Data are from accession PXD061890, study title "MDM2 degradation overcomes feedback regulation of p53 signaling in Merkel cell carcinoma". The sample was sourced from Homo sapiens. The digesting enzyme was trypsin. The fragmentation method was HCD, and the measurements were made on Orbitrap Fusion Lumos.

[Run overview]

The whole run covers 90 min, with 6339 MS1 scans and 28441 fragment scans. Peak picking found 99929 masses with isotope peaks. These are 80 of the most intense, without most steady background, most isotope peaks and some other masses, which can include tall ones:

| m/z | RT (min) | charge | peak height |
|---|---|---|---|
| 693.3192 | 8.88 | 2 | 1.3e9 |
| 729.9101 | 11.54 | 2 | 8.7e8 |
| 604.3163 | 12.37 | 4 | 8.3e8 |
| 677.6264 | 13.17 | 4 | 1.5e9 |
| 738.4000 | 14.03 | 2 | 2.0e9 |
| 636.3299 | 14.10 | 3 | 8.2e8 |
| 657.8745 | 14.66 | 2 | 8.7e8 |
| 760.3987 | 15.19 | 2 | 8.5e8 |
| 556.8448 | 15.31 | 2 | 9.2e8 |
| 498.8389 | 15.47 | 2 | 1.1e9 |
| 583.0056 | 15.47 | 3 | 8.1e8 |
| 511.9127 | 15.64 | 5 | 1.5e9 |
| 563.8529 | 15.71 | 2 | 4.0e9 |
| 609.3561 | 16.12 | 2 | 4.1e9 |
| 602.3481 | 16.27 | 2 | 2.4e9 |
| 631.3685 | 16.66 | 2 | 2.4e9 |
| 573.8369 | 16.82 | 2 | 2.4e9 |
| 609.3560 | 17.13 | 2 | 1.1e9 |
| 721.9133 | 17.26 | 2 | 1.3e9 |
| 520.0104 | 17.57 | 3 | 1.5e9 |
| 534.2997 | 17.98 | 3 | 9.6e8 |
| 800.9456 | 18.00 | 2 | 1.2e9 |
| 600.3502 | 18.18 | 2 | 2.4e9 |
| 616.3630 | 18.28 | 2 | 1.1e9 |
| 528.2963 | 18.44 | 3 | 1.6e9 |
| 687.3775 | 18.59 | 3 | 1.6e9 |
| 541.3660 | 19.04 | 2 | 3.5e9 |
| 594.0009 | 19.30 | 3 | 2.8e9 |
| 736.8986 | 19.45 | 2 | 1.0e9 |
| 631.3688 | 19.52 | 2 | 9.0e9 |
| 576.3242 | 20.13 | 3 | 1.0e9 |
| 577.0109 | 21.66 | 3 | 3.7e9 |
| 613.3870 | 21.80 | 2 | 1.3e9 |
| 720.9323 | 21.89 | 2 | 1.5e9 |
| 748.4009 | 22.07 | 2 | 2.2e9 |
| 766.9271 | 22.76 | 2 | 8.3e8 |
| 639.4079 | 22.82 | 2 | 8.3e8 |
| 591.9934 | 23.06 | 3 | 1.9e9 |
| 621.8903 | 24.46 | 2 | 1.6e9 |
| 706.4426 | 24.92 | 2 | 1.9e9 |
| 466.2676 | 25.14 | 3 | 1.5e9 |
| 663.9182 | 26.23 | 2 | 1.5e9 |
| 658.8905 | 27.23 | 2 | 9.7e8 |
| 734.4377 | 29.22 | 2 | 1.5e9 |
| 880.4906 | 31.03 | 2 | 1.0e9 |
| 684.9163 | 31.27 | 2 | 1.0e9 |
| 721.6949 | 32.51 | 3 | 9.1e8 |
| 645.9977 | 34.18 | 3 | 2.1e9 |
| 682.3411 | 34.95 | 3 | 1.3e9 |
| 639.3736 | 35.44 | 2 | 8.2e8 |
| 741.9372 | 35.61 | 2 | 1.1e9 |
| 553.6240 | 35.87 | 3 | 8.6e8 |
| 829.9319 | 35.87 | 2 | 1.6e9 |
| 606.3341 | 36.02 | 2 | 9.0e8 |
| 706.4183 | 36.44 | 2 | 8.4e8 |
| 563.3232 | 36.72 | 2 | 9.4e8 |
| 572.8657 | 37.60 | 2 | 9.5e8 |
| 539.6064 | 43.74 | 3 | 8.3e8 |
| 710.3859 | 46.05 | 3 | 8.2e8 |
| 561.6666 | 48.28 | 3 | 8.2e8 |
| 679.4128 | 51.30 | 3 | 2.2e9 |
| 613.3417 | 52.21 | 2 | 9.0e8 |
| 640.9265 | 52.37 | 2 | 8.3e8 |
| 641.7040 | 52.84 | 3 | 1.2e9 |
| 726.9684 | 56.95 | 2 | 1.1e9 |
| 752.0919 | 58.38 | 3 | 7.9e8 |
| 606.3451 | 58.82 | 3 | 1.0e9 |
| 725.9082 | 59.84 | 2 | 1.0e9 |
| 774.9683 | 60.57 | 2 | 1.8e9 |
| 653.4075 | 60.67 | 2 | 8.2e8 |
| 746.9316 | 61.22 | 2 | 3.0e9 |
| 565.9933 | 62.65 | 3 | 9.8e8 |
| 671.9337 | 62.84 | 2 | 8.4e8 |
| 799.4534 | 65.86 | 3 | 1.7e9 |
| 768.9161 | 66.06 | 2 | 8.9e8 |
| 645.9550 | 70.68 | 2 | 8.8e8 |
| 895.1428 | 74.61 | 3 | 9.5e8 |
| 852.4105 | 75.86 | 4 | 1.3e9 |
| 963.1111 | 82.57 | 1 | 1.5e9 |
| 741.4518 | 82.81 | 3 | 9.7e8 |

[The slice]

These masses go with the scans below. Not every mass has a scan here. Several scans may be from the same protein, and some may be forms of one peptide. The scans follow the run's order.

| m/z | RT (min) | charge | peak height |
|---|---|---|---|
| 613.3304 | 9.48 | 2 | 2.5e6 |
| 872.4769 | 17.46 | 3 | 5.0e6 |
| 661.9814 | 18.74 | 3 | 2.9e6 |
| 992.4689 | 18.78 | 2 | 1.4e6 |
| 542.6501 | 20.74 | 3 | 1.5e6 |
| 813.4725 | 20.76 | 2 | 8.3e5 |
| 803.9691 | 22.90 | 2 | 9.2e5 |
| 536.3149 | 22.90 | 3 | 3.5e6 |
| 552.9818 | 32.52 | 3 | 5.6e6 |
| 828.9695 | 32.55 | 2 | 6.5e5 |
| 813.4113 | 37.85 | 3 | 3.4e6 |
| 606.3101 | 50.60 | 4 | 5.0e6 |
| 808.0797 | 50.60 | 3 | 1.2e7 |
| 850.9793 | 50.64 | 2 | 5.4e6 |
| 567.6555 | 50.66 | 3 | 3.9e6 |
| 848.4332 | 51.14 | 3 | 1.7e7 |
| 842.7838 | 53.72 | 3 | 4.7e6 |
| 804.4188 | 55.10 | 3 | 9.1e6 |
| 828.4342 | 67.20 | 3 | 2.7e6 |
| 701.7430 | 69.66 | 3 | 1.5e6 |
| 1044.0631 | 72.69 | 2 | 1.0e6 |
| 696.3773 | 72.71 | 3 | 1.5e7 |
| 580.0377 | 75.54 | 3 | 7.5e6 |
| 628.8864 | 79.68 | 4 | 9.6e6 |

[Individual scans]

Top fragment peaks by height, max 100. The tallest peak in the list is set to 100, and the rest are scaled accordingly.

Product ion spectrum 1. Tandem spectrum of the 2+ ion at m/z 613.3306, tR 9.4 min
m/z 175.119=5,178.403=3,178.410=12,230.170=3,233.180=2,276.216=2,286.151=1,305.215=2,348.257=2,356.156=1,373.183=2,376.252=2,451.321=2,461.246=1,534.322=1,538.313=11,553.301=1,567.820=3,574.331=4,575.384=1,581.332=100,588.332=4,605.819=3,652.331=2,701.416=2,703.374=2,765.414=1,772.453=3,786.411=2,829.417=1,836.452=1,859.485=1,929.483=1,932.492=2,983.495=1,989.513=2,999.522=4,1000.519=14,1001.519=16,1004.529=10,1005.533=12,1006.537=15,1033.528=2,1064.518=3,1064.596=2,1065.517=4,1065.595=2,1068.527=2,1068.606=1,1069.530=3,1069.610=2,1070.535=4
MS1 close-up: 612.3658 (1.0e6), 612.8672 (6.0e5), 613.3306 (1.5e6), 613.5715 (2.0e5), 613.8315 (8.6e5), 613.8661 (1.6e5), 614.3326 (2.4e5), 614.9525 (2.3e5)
Top hit: [+304.2071]-AM[+15.9949]EIASQR, probability 90%
Source protein: Serine/threonine-protein kinase RIO1 (RIOK1, Q9BRS2)
Ions assigned: precursor-CH4SO^2+ at 581.332, y1 at 175.119, y5 at 574.331, b3-CH4SO at 588.332, b5-CH4SO at 772.453, b4-CH4SO at 701.416, b1 at 376.252, b3 at 652.331, a1 at 348.257, y6 at 703.374, y3-NH3 at 373.183, intact tag at 305.215, y7-CH4SO at 786.411, b7-H2O at 1033.528, b5 at 836.452, b6-CH4SO at 859.485, y2-NH3 at 286.151, b4 at 765.414, y4 at 461.246

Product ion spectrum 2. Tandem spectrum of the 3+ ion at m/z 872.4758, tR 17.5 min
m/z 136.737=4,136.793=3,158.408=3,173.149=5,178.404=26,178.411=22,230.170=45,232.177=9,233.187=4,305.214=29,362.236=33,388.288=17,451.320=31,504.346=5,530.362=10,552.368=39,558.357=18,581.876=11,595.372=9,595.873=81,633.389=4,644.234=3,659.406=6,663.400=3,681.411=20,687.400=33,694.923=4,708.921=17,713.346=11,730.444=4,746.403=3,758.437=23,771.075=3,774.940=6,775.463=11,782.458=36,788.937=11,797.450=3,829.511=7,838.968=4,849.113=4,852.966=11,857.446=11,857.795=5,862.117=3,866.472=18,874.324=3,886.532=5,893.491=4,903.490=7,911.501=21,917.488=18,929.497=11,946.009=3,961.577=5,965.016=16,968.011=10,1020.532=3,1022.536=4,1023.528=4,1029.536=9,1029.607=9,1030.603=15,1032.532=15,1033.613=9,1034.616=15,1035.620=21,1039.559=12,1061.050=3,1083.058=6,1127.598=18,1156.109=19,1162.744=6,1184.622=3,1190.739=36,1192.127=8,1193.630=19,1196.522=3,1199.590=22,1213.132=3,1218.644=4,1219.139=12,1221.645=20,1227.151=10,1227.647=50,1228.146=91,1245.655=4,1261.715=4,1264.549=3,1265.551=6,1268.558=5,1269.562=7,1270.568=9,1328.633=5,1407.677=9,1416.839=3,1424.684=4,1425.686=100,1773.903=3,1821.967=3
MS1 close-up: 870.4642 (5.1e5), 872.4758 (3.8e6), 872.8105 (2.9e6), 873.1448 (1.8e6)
Top hit: [+304.2071]-GPVEAK[+304.2071]PEC[+57.0215]QETETK[+304.2071], probability 99%
Source protein: Neural cell adhesion molecule 1 (NCAM1, P13591)
Ions assigned: y9 at 1425.686, b6^2+ at 595.873, y2 at 552.368, y4 at 782.458, b6 at 1190.739, b1 at 362.236, b4 at 687.400, y1 at 451.320, intact tag at 305.214, b5 at 758.437, y7 at 1199.590, y5 at 911.501, y3 at 681.411, precursor-H2O^3+ at 866.472, b3 at 558.357, b11^2+ at 917.488, y14^2+ at 1127.598, b8^2+ at 708.921, y11^2+ at 965.016, b13^2+ at 1032.532, y6 at 1039.559, b9^2+ at 788.937, b10^2+ at 852.966, y10^2+ at 929.497, y9^2+ at 713.346, a3 at 530.362, b12^2+ at 968.011, y9-H2O at 1407.677, y12^2+ at 1029.536, int(PVEAK[+304.2071]) at 829.511, b14^2+ at 1083.058, a6 at 1162.744, a4 at 659.406, int(AK[+304.2071]) at 504.346, y8 at 1328.633, int(EAK[+304.2071]) at 633.389, b13-H2O^2+ at 1023.528, y5-H2O at 893.491, y6-NH3 at 1022.536, a5 at 730.444, y3-H2O at 663.400, int(PEC[+57.0215]QE) at 644.234, y12-H2O^2+ at 1020.532, b8 at 1416.839

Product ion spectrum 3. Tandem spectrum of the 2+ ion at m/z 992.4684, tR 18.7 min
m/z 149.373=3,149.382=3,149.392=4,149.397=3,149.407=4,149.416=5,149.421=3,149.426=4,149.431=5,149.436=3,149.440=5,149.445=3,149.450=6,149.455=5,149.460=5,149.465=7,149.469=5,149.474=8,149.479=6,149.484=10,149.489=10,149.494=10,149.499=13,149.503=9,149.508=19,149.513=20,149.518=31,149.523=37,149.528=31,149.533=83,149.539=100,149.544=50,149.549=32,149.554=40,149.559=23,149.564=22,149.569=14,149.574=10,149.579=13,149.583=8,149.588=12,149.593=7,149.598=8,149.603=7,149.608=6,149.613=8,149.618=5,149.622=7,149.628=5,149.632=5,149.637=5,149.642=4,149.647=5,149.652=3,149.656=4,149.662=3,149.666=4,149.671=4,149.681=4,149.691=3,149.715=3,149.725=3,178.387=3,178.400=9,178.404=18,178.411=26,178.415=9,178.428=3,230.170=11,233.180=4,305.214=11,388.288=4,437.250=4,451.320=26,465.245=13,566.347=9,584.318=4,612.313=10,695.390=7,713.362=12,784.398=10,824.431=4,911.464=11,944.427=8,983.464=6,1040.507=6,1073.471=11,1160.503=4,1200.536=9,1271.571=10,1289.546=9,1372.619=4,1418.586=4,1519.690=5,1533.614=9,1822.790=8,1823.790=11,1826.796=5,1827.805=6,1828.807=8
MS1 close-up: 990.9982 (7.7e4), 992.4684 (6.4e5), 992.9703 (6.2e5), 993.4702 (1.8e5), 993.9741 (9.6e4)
Top hit: [+304.2071]-C[+57.0215]FTAC[+57.0215]ESEEDK[+304.2071], probability 99%
Source protein: Leukocyte receptor cluster member 8 (LENG8, Q96PV6)
Ions assigned: y1 at 451.320, b1 at 465.245, b3 at 713.362, b6 at 1073.471, intact tag at 305.214, y5 at 911.464, b4 at 784.398, b2 at 612.313, y8 at 1271.571, b10 at 1533.614, y7 at 1200.536, b8 at 1289.546, y2 at 566.347, b5 at 944.427, y3 at 695.390, precursor-H2O^2+ at 983.464, y6 at 1040.507, y10 at 1519.690, y9 at 1372.619, b9 at 1418.586, b7 at 1160.503, a2 at 584.318, y4 at 824.431, a1 at 437.250

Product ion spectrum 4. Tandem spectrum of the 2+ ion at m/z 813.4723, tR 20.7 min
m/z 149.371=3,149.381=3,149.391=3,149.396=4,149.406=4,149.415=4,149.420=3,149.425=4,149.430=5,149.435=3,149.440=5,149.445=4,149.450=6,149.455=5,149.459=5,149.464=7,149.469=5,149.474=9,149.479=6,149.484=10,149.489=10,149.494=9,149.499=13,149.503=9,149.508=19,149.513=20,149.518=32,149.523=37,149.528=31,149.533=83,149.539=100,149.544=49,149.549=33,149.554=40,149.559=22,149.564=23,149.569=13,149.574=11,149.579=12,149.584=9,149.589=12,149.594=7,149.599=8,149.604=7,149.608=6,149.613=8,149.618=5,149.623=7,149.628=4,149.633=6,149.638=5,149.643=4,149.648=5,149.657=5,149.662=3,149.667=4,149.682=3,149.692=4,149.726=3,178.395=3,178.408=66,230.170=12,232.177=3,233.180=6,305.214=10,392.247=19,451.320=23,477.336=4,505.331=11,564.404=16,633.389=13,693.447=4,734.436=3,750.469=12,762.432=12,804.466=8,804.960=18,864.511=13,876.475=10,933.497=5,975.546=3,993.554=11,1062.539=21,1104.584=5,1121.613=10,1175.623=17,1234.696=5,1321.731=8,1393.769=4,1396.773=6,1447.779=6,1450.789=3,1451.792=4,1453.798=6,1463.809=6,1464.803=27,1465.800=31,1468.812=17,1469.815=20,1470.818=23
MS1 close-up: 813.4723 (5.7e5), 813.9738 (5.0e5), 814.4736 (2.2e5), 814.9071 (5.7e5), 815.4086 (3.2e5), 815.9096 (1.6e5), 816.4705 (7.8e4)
Top hit: [+304.2071]-SIQENGELK[+304.2071], probability 99%
Source protein: UDP-glucuronic acid decarboxylase 1 (UXS1, Q8NBZ7)
Ions assigned: y1 at 451.320, b7 at 1062.539, b1 at 392.247, precursor-NH3^2+ at 804.960, b8 at 1175.623, y2 at 564.404, y5 at 864.511, b3 at 633.389, y4 at 750.469, b4 at 762.432, b2 at 505.331, y6 at 993.554, b5 at 876.475, intact tag at 305.214, y7 at 1121.613, precursor-H2O^2+ at 804.466, y8 at 1234.696, b6 at 933.497, y7-NH3 at 1104.584, a2 at 477.336, y3 at 693.447, y6-H2O at 975.546, a4 at 734.436

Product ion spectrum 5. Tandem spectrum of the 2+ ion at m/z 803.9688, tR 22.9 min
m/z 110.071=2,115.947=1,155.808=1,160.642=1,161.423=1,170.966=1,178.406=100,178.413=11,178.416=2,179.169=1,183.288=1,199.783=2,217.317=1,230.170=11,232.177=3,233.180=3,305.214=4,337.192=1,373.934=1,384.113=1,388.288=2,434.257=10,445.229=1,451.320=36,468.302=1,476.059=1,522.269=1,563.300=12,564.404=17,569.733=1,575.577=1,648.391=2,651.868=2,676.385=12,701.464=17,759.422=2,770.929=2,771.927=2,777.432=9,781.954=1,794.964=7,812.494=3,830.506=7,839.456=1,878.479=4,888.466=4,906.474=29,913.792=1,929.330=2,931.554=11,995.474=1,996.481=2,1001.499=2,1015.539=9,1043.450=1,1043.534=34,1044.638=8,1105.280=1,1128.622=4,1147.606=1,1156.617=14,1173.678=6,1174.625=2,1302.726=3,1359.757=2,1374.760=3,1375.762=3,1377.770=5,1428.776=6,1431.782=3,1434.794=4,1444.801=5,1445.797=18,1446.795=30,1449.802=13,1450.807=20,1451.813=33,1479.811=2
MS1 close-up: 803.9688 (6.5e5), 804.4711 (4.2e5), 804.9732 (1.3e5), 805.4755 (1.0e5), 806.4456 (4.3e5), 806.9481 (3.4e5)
Top hit: [+304.2071]-EELTEHIK[+304.2071], probability 99%
Source protein: cTAGE family member 15 (CTAGE15, A4D2H0) (or a close relative)
Ions assigned: y1 at 451.320, b6 at 1043.534, b5 at 906.474, y3 at 701.464, y2 at 564.404, b7 at 1156.617, b2 at 563.300, b3 at 676.385, y5 at 931.554, b1 at 434.257, a6 at 1015.539, b4 at 777.432, y6 at 1044.638, precursor-H2O^2+ at 794.964, y4 at 830.506, y7 at 1173.678, intact tag at 305.214, a5 at 878.479, b5-H2O at 888.466, a7 at 1128.622, y4-H2O at 812.494, immonium H at 110.071, a3 at 648.391, b4-H2O at 759.422, b6^2+ at 522.269

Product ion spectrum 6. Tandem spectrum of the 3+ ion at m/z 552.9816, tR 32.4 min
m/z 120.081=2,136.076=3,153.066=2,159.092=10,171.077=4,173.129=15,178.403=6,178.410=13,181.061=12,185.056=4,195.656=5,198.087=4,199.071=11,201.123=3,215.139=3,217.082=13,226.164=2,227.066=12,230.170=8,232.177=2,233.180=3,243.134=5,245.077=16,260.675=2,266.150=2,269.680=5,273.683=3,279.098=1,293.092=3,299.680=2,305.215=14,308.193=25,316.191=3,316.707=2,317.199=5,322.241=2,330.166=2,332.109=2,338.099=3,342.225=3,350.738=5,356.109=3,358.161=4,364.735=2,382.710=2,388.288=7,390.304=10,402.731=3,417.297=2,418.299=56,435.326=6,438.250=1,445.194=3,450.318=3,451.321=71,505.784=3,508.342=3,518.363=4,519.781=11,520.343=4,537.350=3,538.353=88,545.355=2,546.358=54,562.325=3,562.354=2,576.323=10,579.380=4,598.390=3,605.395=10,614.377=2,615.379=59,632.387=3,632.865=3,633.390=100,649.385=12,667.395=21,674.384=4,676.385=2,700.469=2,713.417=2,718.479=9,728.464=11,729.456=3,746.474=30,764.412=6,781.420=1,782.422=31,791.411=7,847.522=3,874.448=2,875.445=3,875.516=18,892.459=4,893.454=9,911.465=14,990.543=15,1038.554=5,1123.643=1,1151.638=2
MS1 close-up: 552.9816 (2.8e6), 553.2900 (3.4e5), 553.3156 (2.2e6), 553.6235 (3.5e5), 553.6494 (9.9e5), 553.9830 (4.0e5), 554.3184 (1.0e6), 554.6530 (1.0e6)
Top hit: [+304.2071]-IQSLEDESK[+304.2071], probability 99%
Source protein: cTAGE family member 15 (CTAGE15, A4D2H0) (or a close relative)
Ions assigned: b3 at 633.390, y2 at 538.353, y1 at 451.321, b3-H2O at 615.379, b1 at 418.299, b2 at 546.358, y4 at 782.422, b4 at 746.474, y3 at 667.395, b5 at 875.516, int(ED) at 245.077, b6 at 990.543, int(SL-CO) at 173.129, y5 at 911.465, intact tag at 305.215, int(ES) at 217.082, int(ED-H2O) at 227.066, y3-H2O at 649.385, b4-H2O at 728.464, int(ES-H2O) at 199.071, a1 at 390.304, a3 at 605.395, a4 at 718.479, y5-H2O at 893.454, y4-H2O at 764.412, int(LE) at 243.134, y2^2+ at 269.680, y2-H2O at 520.343, int(LED) at 358.161, a2 at 518.363, int(SL) at 201.123, int(LE-CO) at 215.139, int(SLED) at 445.194, a5 at 847.522, y1^2+ at 226.164, int(SLE) at 330.166, y4-H2O^2+ at 382.710, y2-H2O^2+ at 260.675, int(DES) at 332.109

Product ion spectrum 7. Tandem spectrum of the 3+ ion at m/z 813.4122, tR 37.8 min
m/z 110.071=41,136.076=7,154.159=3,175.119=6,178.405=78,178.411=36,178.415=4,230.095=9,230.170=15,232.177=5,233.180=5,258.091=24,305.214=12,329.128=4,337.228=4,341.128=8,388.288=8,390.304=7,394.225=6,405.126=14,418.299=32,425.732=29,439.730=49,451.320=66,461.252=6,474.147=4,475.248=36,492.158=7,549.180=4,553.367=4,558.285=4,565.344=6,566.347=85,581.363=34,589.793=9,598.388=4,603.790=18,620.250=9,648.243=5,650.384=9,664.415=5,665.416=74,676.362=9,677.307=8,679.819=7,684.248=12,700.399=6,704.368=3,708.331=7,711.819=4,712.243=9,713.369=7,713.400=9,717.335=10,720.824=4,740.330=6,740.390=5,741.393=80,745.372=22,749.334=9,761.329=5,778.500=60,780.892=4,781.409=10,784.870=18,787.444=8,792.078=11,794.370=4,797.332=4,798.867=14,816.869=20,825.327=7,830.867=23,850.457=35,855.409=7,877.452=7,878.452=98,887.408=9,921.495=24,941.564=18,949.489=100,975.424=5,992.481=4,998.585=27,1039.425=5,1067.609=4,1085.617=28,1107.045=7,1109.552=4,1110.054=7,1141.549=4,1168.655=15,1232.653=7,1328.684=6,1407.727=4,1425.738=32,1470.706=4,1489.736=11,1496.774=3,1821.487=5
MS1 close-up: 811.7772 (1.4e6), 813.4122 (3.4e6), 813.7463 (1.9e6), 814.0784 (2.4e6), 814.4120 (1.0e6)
Top hit: [+304.2071]-LYC[+57.0215]HAPC[+57.0215]M[+15.9949]SGYLVDK[+304.2071], probability 99%
Source protein: Leukocyte receptor cluster member 8 (LENG8, Q96PV6)
Ions assigned: b5 at 949.489, b4 at 878.452, y2 at 566.347, b3 at 741.393, y3 at 665.416, y1 at 451.320, y4 at 778.500, b4^2+ at 439.730, immonium H at 110.071, b5^2+ at 475.248, a4 at 850.457, b2 at 581.363, b1 at 418.299, y10-CH4SO at 1425.738, y7 at 1085.617, y6 at 998.585, a5 at 921.495, int(PC[+57.0215]) at 258.091, b11^2+ at 830.867, y10^2+ at 745.372, y5 at 941.564, b7^2+ at 603.790, y8-CH4SO at 1168.655, int(PC[+57.0215]M[+15.9949]) at 405.126, intact tag at 305.214, precursor-CH4SO^3+ at 792.078, y10 at 1489.736, int(PC[+57.0215]M[+15.9949]SGY) at 712.243, b12^2+ at 887.408, a3 at 713.400, b10^2+ at 749.334, int(PC[+57.0215]-CO) at 230.095, b8^2+ at 677.307, a1 at 390.304, y8 at 1232.653, y10-CH4SO^2+ at 713.369, immonium Y at 136.076, int(PC[+57.0215]M[+15.9949]S) at 492.158, b10-H2O^2+ at 740.330, y9-CH4SO at 1328.684, y7-H2O at 1067.609, a2 at 553.367, b9-H2O^2+ at 711.819, y11^2+ at 780.892, int(APC[+57.0215]) at 329.128, b9^2+ at 720.824, int(PC[+57.0215]M[+15.9949]SG) at 549.180, y11-CH4SO at 1496.774

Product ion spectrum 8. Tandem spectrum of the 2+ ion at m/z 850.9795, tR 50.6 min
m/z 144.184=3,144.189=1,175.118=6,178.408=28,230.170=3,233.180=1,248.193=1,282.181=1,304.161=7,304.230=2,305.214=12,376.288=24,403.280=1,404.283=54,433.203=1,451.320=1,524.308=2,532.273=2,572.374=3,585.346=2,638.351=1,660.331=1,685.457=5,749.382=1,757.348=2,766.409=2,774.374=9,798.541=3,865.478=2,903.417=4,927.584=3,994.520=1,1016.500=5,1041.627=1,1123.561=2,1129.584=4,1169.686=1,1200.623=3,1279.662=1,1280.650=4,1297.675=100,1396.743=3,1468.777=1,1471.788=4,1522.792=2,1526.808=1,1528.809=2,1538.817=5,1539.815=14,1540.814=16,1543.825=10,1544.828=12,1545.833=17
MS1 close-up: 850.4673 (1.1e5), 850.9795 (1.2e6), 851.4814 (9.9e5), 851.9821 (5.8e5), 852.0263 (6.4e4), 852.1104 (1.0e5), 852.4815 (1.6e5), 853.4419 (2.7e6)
Top hit: [+304.2071]-VPALLENQVEER, probability 99%
Source protein: Serine/threonine-protein kinase RIO1 (RIOK1, Q9BRS2)
Ions assigned: y11 at 1297.675, b1 at 404.283, a1 at 376.288, intact tag at 305.214, y6 at 774.374, y2 at 304.161, y1 at 175.118, b4 at 685.457, y8 at 1016.500, y11-NH3 at 1280.650, y9 at 1129.584, y7 at 903.417, b3 at 572.374, b5 at 798.541, b6 at 927.584, y10 at 1200.623, int(PALLE) at 524.308, y6-NH3 at 757.348, y4 at 532.273, int(PAL) at 282.181, y5 at 660.331, b8 at 1169.686, y11-H2O at 1279.662, int(PALLEN) at 638.351, b7 at 1041.627, y3 at 433.203

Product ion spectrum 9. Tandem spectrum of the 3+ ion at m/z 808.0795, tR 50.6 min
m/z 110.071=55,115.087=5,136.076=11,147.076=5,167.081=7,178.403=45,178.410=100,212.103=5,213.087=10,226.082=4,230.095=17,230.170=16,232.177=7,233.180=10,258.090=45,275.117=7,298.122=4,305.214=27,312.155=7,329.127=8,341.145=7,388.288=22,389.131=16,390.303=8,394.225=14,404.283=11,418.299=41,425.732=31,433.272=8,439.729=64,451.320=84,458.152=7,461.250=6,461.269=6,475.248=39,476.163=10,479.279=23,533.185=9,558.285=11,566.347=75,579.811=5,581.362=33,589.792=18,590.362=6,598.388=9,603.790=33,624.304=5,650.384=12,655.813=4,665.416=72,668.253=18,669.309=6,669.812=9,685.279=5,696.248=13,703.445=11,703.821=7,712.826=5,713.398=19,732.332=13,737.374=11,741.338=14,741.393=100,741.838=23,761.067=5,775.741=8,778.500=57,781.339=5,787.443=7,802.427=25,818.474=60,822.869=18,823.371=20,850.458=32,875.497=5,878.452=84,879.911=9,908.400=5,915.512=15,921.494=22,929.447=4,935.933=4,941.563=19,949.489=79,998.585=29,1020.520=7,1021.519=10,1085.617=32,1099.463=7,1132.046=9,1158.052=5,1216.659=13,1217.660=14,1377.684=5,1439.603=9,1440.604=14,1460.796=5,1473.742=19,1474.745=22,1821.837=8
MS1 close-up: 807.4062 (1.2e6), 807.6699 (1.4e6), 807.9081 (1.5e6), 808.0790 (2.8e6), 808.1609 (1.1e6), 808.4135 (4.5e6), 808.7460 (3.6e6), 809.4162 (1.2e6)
Relative to scan 7, the neutral mass is about 16.00 Da lighter. The peaks in common include scan 7's b7^2+, y1, y2, y3, y4, y5, y6 and y7. Moved by the same mass, divided by the ion's charge: scan 7's b8^2+ to 669.309, b9^2+ to 712.826, b10^2+ to 741.338, b11^2+ to 822.869, y8 to 1216.659.
Top hit: [+304.2071]-LYC[+57.0215]HAPC[+57.0215]MSGYLVDK[+304.2071], probability 99%
Source protein: Leukocyte receptor cluster member 8 (LENG8, Q96PV6)
Ions assigned: b3 at 741.393, y1 at 451.320, b4 at 878.452, b5 at 949.489, y2 at 566.347, y3 at 665.416, b4^2+ at 439.729, y4 at 778.500, immonium H at 110.071, int(PC[+57.0215]) at 258.090, b1 at 418.299, b5^2+ at 475.248, b2 at 581.362, b7^2+ at 603.790, y7 at 1085.617, a4 at 850.458, y6 at 998.585, intact tag at 305.214, b10^2+ isotope at 741.838, a5 at 921.494, y10 isotope at 1474.745, b11^2+ isotope at 823.371, y5 at 941.563, y10 at 1473.742, a3 at 713.398, b11^2+ at 822.869, int(PC[+57.0215]-CO) at 230.095, int(PC[+57.0215]M) at 389.131, y8 isotope at 1217.660, b10^2+ at 741.338, b10-H2O^2+ at 732.332, int(PC[+57.0215]MSGY) at 696.248, y8 at 1216.659, immonium Y at 136.076, y10^2+ at 737.374, int(PC[+57.0215]MS) at 476.163, b8^2+ isotope at 669.812, int(PC[+57.0215]MSG) at 533.185, a1 at 390.303, int(APC[+57.0215]) at 329.127, b9-H2O^2+ at 703.821, b8^2+ at 669.309, b9^2+ at 712.826

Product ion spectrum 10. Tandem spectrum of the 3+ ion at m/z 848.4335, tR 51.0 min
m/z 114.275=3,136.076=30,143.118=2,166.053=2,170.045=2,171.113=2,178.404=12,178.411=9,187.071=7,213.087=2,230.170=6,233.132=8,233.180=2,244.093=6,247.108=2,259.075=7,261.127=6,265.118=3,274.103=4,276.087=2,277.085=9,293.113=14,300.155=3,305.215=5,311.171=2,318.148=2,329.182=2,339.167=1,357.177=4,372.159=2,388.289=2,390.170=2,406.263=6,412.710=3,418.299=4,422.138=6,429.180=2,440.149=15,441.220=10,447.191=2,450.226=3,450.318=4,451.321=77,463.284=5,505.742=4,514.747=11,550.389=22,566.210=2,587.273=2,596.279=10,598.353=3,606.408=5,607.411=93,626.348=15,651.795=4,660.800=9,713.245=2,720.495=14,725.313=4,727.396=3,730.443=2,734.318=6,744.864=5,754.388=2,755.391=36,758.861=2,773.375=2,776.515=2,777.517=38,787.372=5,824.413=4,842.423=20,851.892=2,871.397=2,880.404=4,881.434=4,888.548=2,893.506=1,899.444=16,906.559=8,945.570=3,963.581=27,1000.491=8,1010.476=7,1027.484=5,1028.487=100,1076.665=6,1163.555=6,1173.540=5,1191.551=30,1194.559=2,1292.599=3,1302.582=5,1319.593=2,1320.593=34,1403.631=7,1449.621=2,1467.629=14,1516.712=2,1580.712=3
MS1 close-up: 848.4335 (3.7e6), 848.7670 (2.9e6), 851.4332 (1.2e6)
Top hit: [+304.2071]-TGYESGEYEM[+15.9949]LGEGLGVK[+304.2071], probability 99%
Source protein: Dynactin subunit 2 (DCTN2, Q13561)
Ions assigned: b7 at 1028.487, y3 at 607.411, y1 at 451.321, y5 at 777.517, b4 at 755.391, b9 at 1320.593, b8 at 1191.551, immonium Y at 136.076, y7 at 963.581, y2 at 550.389, b5 at 842.423, b6 at 899.444, int(YEM[+15.9949]) at 440.149, b3 at 626.348, b10 at 1467.629, y4 at 720.495, int(YE) at 293.113, int(EM[+15.9949]) at 277.085, int(M[+15.9949]L-CO) at 233.132, y6 at 906.559, a7 at 1000.491, b7-H2O at 1010.476, int(EM[+15.9949]-H2O) at 259.075, int(GE) at 187.071, b10-CH4SO at 1403.631, int(GEG) at 244.093, y8 at 1076.665, a8 at 1163.555, int(M[+15.9949]L) at 261.127, b1 at 406.263, int(YEM[+15.9949]-H2O) at 422.138, b9-H2O at 1302.582, b8-H2O at 1173.540, b2 at 463.284, intact tag at 305.215, int(ESG) at 274.103, b5-H2O at 824.413, int(LGEG) at 357.177, b6-H2O at 881.434, a3 at 598.353, a9 at 1292.599, int(LGE) at 300.155, y7-H2O at 945.570, b11 at 1580.712, a4 at 727.396, int(YE-CO) at 265.118, b10-H2O at 1449.621, y6-H2O at 888.548, int(EM[+15.9949]LG) at 447.191, int(M[+15.9949]LG) at 318.148, int(EM[+15.9949]L-H2O) at 372.159, int(LG) at 171.113, int(LG-CO) at 143.118, b11-CH4SO at 1516.712, int(EM[+15.9949]L) at 390.170

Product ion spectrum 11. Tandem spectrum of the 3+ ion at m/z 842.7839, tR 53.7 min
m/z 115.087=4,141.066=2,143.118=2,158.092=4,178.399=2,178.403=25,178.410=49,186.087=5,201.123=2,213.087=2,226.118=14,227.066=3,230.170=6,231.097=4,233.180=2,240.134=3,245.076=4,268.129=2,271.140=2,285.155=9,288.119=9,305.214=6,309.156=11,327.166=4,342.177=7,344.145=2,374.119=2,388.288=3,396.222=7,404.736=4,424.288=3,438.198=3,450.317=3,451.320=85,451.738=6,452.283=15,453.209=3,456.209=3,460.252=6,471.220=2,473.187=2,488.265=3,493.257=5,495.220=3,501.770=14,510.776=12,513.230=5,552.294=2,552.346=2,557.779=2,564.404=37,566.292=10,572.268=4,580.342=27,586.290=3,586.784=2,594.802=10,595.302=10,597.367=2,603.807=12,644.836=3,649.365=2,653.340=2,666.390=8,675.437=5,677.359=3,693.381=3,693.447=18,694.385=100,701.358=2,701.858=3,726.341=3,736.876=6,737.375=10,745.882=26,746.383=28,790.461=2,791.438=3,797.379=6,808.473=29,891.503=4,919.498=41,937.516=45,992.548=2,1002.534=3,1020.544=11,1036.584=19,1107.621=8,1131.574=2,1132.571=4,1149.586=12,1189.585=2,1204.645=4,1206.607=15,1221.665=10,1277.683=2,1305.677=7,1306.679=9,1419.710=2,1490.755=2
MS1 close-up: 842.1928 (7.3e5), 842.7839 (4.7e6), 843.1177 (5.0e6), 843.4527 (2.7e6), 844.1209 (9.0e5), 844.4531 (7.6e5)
Top hit: [+304.2071]-FQNPQTEGVNAVEDEIK[+304.2071], probability 99%
Source protein: AP2-associated protein kinase 1 (AAK1, Q2M2I8)
Ions assigned: b3 at 694.385, y1 at 451.320, y5 at 937.516, b5 at 919.498, y2 at 564.404, y4 at 808.473, b2 at 580.342, y6 at 1036.584, y3 at 693.447, b8 at 1206.607, b1 at 452.283, int(PQ) at 226.118, b7 at 1149.586, int(PQT-H2O) at 309.156, b6 at 1020.544, y8 at 1221.665, b9 isotope at 1306.679, int(VNA) at 285.155, int(TEG) at 288.119, a3 at 666.390, y7 at 1107.621, b9 at 1305.677, int(GVNA) at 342.177, intact tag at 305.214, y5-H2O^2+ at 460.252, y3-H2O at 675.437, int(PQTEG) at 513.230, int(NA) at 186.087, int(PQT) at 327.166, int(TE) at 231.097, a5 at 891.503, int(NA-CO) at 158.092, int(ED) at 245.076, y8-NH3 at 1204.645, b4 at 791.438, b3-NH3 at 677.359, int(PQTE) at 456.209, b6-H2O at 1002.534, a1 at 424.288, int(ED-H2O) at 227.066, int(VED) at 344.145, a9 at 1277.683, b7-H2O at 1131.574, int(EDE) at 374.119, b8-NH3 at 1189.585, b10 at 1419.710, b11 at 1490.755, int(GVN) at 271.140, a2 at 552.346, a6 at 992.548, int(VEDE) at 473.187, int(TE-H2O) at 213.087, y4-H2O at 790.461

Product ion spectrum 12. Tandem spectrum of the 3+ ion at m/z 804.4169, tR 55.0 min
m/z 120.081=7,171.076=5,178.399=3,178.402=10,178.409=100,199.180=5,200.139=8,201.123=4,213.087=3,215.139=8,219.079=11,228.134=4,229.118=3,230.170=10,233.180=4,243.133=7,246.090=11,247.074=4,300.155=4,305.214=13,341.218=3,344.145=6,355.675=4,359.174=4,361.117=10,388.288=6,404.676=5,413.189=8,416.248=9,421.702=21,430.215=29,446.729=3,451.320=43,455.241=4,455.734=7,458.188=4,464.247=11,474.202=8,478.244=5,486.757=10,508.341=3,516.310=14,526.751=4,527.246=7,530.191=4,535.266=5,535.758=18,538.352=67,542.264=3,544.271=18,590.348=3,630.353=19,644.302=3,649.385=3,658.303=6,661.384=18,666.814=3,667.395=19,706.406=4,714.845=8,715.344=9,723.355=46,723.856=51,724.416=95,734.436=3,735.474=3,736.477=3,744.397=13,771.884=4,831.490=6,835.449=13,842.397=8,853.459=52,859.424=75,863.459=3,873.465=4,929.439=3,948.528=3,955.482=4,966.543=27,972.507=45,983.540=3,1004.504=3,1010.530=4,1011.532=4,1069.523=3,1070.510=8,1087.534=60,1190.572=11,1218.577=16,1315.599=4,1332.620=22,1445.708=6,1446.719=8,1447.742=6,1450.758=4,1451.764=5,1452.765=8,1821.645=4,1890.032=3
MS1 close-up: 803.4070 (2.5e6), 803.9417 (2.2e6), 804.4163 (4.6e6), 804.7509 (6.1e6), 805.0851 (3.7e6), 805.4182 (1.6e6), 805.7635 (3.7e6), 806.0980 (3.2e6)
Top hit: [+304.2071]-PNNNDIDMNLLEGESK[+304.2071], probability 99%
Source protein: Plastin-1 (PLS1, Q14651)
Ions assigned: y4 at 724.416, b5 at 859.424, y2 at 538.352, b7 at 1087.534, y5 at 853.459, b6 at 972.507, y1 at 451.320, y6 at 966.543, b9 at 1332.620, b3 at 630.353, y3 at 667.395, b8 at 1218.577, b2 at 516.310, y5-H2O at 835.449, b4 at 744.397, intact tag at 305.214, int(DM-CO) at 219.079, int(MN) at 246.090, int(DMN) at 361.117, b5-NH3 at 842.397, int(LE-CO) at 215.139, int(NL-CO) at 200.139, b10 isotope at 1446.719, int(IDMN) at 474.202, b7-NH3 at 1070.510, int(LE) at 243.133, int(DID) at 344.145, b10 at 1445.708, int(DM) at 247.074, int(DI-CO) at 201.123, int(LEG) at 300.155, int(NL) at 228.134, y4-H2O at 706.406, b6-NH3 at 955.482, int(NDID) at 458.188, int(MNL) at 359.174, b9-NH3 at 1315.599, y3-H2O at 649.385, int(NLL) at 341.218, y6-H2O at 948.528, int(DI) at 229.118, b7-H2O at 1069.523

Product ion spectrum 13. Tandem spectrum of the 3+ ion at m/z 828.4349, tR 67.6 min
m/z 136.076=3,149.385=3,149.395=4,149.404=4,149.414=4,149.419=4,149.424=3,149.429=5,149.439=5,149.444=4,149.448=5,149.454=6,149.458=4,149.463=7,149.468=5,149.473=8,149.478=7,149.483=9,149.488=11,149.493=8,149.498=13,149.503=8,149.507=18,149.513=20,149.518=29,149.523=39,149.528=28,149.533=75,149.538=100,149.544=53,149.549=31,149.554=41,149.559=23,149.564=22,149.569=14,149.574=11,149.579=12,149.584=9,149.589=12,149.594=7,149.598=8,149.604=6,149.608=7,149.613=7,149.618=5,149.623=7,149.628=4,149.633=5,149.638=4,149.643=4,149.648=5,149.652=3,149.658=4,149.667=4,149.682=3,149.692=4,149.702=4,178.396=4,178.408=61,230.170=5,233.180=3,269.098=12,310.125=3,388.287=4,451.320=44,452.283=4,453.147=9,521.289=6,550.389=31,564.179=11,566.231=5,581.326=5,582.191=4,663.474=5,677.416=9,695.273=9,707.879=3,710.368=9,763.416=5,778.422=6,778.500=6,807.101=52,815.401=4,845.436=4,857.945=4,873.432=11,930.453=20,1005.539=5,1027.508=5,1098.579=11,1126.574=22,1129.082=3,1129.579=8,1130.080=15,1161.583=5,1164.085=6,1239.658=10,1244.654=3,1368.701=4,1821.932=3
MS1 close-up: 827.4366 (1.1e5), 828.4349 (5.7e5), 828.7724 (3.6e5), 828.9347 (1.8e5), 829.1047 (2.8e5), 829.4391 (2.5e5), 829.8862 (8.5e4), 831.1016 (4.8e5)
Top hit: none found

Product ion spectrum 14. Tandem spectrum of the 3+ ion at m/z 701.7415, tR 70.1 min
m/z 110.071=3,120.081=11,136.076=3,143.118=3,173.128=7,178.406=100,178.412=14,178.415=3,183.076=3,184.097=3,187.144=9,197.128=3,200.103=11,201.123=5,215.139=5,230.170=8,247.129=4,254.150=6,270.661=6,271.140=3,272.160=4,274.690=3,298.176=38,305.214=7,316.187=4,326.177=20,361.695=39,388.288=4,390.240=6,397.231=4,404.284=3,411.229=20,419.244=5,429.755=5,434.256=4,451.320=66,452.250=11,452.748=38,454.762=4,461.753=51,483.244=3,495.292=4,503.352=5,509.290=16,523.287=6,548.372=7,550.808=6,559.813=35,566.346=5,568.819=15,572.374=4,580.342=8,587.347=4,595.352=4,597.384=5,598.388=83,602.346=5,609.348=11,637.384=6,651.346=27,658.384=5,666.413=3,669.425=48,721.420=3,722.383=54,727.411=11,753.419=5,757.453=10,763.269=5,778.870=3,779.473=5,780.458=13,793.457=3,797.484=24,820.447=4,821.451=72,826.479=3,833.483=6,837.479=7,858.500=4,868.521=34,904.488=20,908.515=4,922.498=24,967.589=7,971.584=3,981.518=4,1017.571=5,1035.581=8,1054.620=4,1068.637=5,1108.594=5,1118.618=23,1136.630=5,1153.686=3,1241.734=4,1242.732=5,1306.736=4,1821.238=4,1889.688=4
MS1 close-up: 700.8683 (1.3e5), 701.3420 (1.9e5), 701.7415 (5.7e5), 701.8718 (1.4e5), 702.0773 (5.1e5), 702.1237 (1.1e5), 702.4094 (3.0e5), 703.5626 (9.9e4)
Top hit: [+304.2071]-M[+15.9949]AQAVTLTVAQAFK[+304.2071], probability 99%
Source protein: Low density lipoprotein receptor adapter protein 1 (LDLRAP1, Q5SW96)
Ions assigned: y2 at 598.388, b5 at 821.451, y1 at 451.320, b4 at 722.383, y3 at 669.425, int(TLT-H2O) at 298.176, y5 at 868.521, b3 at 651.346, y4 at 797.484, b6 at 922.498, b8-H2O at 1118.618, b6-H2O at 904.488, y4-NH3 at 780.458, immonium F at 120.081, int(AQ) at 200.103, b1 at 452.250, b5-CH4SO at 757.453, int(TL-CO) at 187.144, b7 at 1035.581, intact tag at 305.214, y6 at 967.589, int(VT-CO) at 173.128, int(AVT-H2O) at 254.150, b2 at 523.287, b4-CH4SO at 658.384, b10-CH4SO at 1242.732, y4-H2O at 779.473, y7 at 1068.637, b8 at 1136.630, int(VT) at 201.123, int(TL) at 215.139, b7-H2O at 1017.571, b3-CH4SO at 587.347, b6-CH4SO at 858.500, a2 at 495.292, int(AVT) at 272.160, int(TLT) at 316.187, b10 at 1306.736, int(TL-H2O) at 197.128, b7-CH4SO at 971.584, int(AQA) at 271.140, a5 at 793.457

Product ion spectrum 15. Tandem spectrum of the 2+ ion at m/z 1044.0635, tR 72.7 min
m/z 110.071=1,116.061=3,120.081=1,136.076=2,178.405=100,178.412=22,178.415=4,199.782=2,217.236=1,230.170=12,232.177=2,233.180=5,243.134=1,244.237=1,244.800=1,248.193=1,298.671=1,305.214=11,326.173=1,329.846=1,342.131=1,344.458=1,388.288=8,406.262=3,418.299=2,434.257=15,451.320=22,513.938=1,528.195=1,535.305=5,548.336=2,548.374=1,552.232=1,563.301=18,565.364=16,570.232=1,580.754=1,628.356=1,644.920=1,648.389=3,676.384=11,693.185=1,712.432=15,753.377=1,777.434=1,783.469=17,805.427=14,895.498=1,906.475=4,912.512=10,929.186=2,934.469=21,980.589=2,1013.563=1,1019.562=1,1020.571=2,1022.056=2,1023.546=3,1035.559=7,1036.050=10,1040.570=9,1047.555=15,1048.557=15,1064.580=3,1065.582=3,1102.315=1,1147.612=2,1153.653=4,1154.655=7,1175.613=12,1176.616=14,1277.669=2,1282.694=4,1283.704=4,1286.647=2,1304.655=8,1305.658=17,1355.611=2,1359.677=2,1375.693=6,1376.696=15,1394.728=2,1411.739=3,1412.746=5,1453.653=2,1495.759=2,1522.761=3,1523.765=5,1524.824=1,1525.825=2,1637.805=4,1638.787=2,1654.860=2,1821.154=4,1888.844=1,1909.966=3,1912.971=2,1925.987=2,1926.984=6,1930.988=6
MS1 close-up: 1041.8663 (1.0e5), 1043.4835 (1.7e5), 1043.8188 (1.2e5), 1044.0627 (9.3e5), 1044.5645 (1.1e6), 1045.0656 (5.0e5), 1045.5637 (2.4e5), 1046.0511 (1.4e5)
Top hit: [+304.2071]-EELEELQEAFNK[+304.2071], probability 99%
Source protein: Plastin-1 (PLS1, Q14651)
Ions assigned: y1 at 451.320, b5 at 934.469, b2 at 563.301, y4 at 783.469, y2 at 565.364, b6 isotope at 1048.557, y3 at 712.432, b1 at 434.257, b6 at 1047.555, b7 isotope at 1176.616, b4 at 805.427, b7 at 1175.613, intact tag at 305.214, b3 at 676.384, y5 at 912.512, y6 at 1040.570, b8 at 1304.655, precursor-NH3^2+ at 1035.559, b9 at 1375.693, b10 isotope at 1523.765, y9 isotope at 1412.746, a2 at 535.305, a5 at 906.475, y8 isotope at 1283.704, y8 at 1282.694, y7 at 1153.653, y6-NH3 at 1023.546, y9 at 1411.739, b10 at 1522.761, a1 at 406.262, a3 at 648.389, y10 isotope at 1525.825, b8-H2O at 1286.647, a6 isotope at 1020.571, y2-NH3 at 548.336, a7 at 1147.612, y10 at 1524.824, a4 at 777.434, a6 at 1019.562, immonium F at 120.081, int(EL) at 243.134

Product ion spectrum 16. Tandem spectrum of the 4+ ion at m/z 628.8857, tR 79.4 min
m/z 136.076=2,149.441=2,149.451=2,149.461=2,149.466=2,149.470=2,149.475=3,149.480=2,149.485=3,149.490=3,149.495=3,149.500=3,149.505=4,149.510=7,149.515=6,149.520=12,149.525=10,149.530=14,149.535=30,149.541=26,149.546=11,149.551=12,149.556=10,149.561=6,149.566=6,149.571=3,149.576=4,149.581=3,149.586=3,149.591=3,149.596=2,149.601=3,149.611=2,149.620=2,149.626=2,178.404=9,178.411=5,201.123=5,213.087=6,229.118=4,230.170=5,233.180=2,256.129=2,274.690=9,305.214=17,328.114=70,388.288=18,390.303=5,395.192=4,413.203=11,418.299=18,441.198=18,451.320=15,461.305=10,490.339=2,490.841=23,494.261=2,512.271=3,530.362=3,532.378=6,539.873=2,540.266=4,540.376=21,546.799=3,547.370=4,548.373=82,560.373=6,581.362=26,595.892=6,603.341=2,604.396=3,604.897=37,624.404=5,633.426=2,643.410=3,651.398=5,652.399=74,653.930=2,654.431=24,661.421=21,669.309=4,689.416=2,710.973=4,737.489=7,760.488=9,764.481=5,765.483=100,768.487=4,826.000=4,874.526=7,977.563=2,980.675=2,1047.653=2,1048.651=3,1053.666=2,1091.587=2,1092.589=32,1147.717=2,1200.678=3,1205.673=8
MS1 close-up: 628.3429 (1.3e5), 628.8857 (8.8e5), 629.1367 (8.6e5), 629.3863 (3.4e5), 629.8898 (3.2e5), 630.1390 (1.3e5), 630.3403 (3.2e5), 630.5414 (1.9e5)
Top hit: [+304.2071]-IYALPDDLVEVK[+304.2071]PK[+304.2071], probability 99%
Source protein: Plastin-1 (PLS1, Q14651)
Ions assigned: b4 at 765.483, y2 at 548.373, b3 at 652.399, int(PDD) at 328.114, y5^2+ at 604.897, b7 at 1092.589, b2 at 581.362, y6^2+ at 654.431, y3^2+ at 490.841, int(EVK[+304.2071]) at 661.421, y4^2+ at 540.376, b1 at 418.299, int(LPDD) at 441.198, intact tag at 305.214, y1 at 451.320, y2^2+ at 274.690, int(VEVK[+304.2071]) at 760.488, b8 at 1205.673, y10^2+ at 874.526, a4 at 737.489, int(PD) at 213.087, int(VK[+304.2071]) at 532.378, y5-H2O^2+ at 595.892, int(DL-CO) at 201.123, a1 at 390.303, a3 at 624.404, int(PDDLV) at 540.266, y8^2+ at 768.487, int(DL) at 229.118, int(PDDLVE) at 669.309, y9^2+ at 826.000, y7^2+ at 710.973, y2-H2O at 530.362, int(EVK[+304.2071]-H2O) at 643.410, immonium Y at 136.076, y3 at 980.675, b6 at 977.563

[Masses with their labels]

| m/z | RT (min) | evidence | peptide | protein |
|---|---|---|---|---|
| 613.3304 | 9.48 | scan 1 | [+304.2071]-AM[+15.9949]EIASQR | RIOK1 |
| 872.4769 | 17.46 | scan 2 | [+304.2071]-GPVEAK[+304.2071]PEC[+57.0215]QETETK[+304.2071] | NCAM1 |
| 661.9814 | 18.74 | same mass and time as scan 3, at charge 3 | [+304.2071]-C[+57.0215]FTAC[+57.0215]ESEEDK[+304.2071] | LENG8 |
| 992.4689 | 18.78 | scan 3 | [+304.2071]-C[+57.0215]FTAC[+57.0215]ESEEDK[+304.2071] | LENG8 |
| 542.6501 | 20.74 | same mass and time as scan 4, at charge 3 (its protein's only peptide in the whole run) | [+304.2071]-SIQENGELK[+304.2071] | UXS1 (rests on one peptide) |
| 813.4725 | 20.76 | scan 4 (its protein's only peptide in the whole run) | [+304.2071]-SIQENGELK[+304.2071] | UXS1 (rests on one peptide) |
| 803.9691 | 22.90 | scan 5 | [+304.2071]-EELTEHIK[+304.2071] | CTAGE15 (or a close relative) |
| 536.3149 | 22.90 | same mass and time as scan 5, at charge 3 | [+304.2071]-EELTEHIK[+304.2071] | CTAGE15 (or a close relative) |
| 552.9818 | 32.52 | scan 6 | [+304.2071]-IQSLEDESK[+304.2071] | CTAGE15 (or a close relative) |
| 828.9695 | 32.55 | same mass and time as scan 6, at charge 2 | [+304.2071]-IQSLEDESK[+304.2071] | CTAGE15 (or a close relative) |
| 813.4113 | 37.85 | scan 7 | [+304.2071]-LYC[+57.0215]HAPC[+57.0215]M[+15.9949]SGYLVDK[+304.2071] | LENG8 |
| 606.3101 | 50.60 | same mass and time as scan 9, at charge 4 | [+304.2071]-LYC[+57.0215]HAPC[+57.0215]MSGYLVDK[+304.2071] | LENG8 |
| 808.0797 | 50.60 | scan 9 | [+304.2071]-LYC[+57.0215]HAPC[+57.0215]MSGYLVDK[+304.2071] | LENG8 |
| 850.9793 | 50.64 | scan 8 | [+304.2071]-VPALLENQVEER | RIOK1 |
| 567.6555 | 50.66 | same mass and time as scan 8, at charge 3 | [+304.2071]-VPALLENQVEER | RIOK1 |
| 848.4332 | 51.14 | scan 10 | [+304.2071]-TGYESGEYEM[+15.9949]LGEGLGVK[+304.2071] | DCTN2 |
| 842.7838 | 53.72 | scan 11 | [+304.2071]-FQNPQTEGVNAVEDEIK[+304.2071] | AAK1 |
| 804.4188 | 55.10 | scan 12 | [+304.2071]-PNNNDIDMNLLEGESK[+304.2071] | PLS1 |
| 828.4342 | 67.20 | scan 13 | no label | - |
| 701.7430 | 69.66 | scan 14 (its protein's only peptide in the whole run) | [+304.2071]-M[+15.9949]AQAVTLTVAQAFK[+304.2071] | LDLRAP1 (rests on one peptide) |
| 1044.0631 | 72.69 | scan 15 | [+304.2071]-EELEELQEAFNK[+304.2071] | PLS1 |
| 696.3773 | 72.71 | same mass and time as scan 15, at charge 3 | [+304.2071]-EELEELQEAFNK[+304.2071] | PLS1 |
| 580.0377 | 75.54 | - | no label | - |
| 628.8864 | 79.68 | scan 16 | [+304.2071]-IYALPDDLVEVK[+304.2071]PK[+304.2071] | PLS1 |

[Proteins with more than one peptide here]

- Scans 1 and 8: 2 peptides of Serine/threonine-protein kinase RIO1 (RIOK1, Q9BRS2). These scans cover residues 402-409 and 482-493 of its 568 residues.
- Scans 3, 7 and 9: 2 peptides of Leukocyte receptor cluster member 8 (LENG8, Q96PV6). These scans cover residues 300-310 and 717-731 of its 800 residues.
- Scans 5 and 6: 2 peptides of cTAGE family member 15 (CTAGE15, A4D2H0). These scans cover residues 174-182 and 350-357 of its 777 residues. Each could also come from a close relative.
- Scans 12, 15 and 16: 3 peptides of Plastin-1 (PLS1, Q14651). These scans cover residues 11-22, 381-396 and 598-611 of its 629 residues.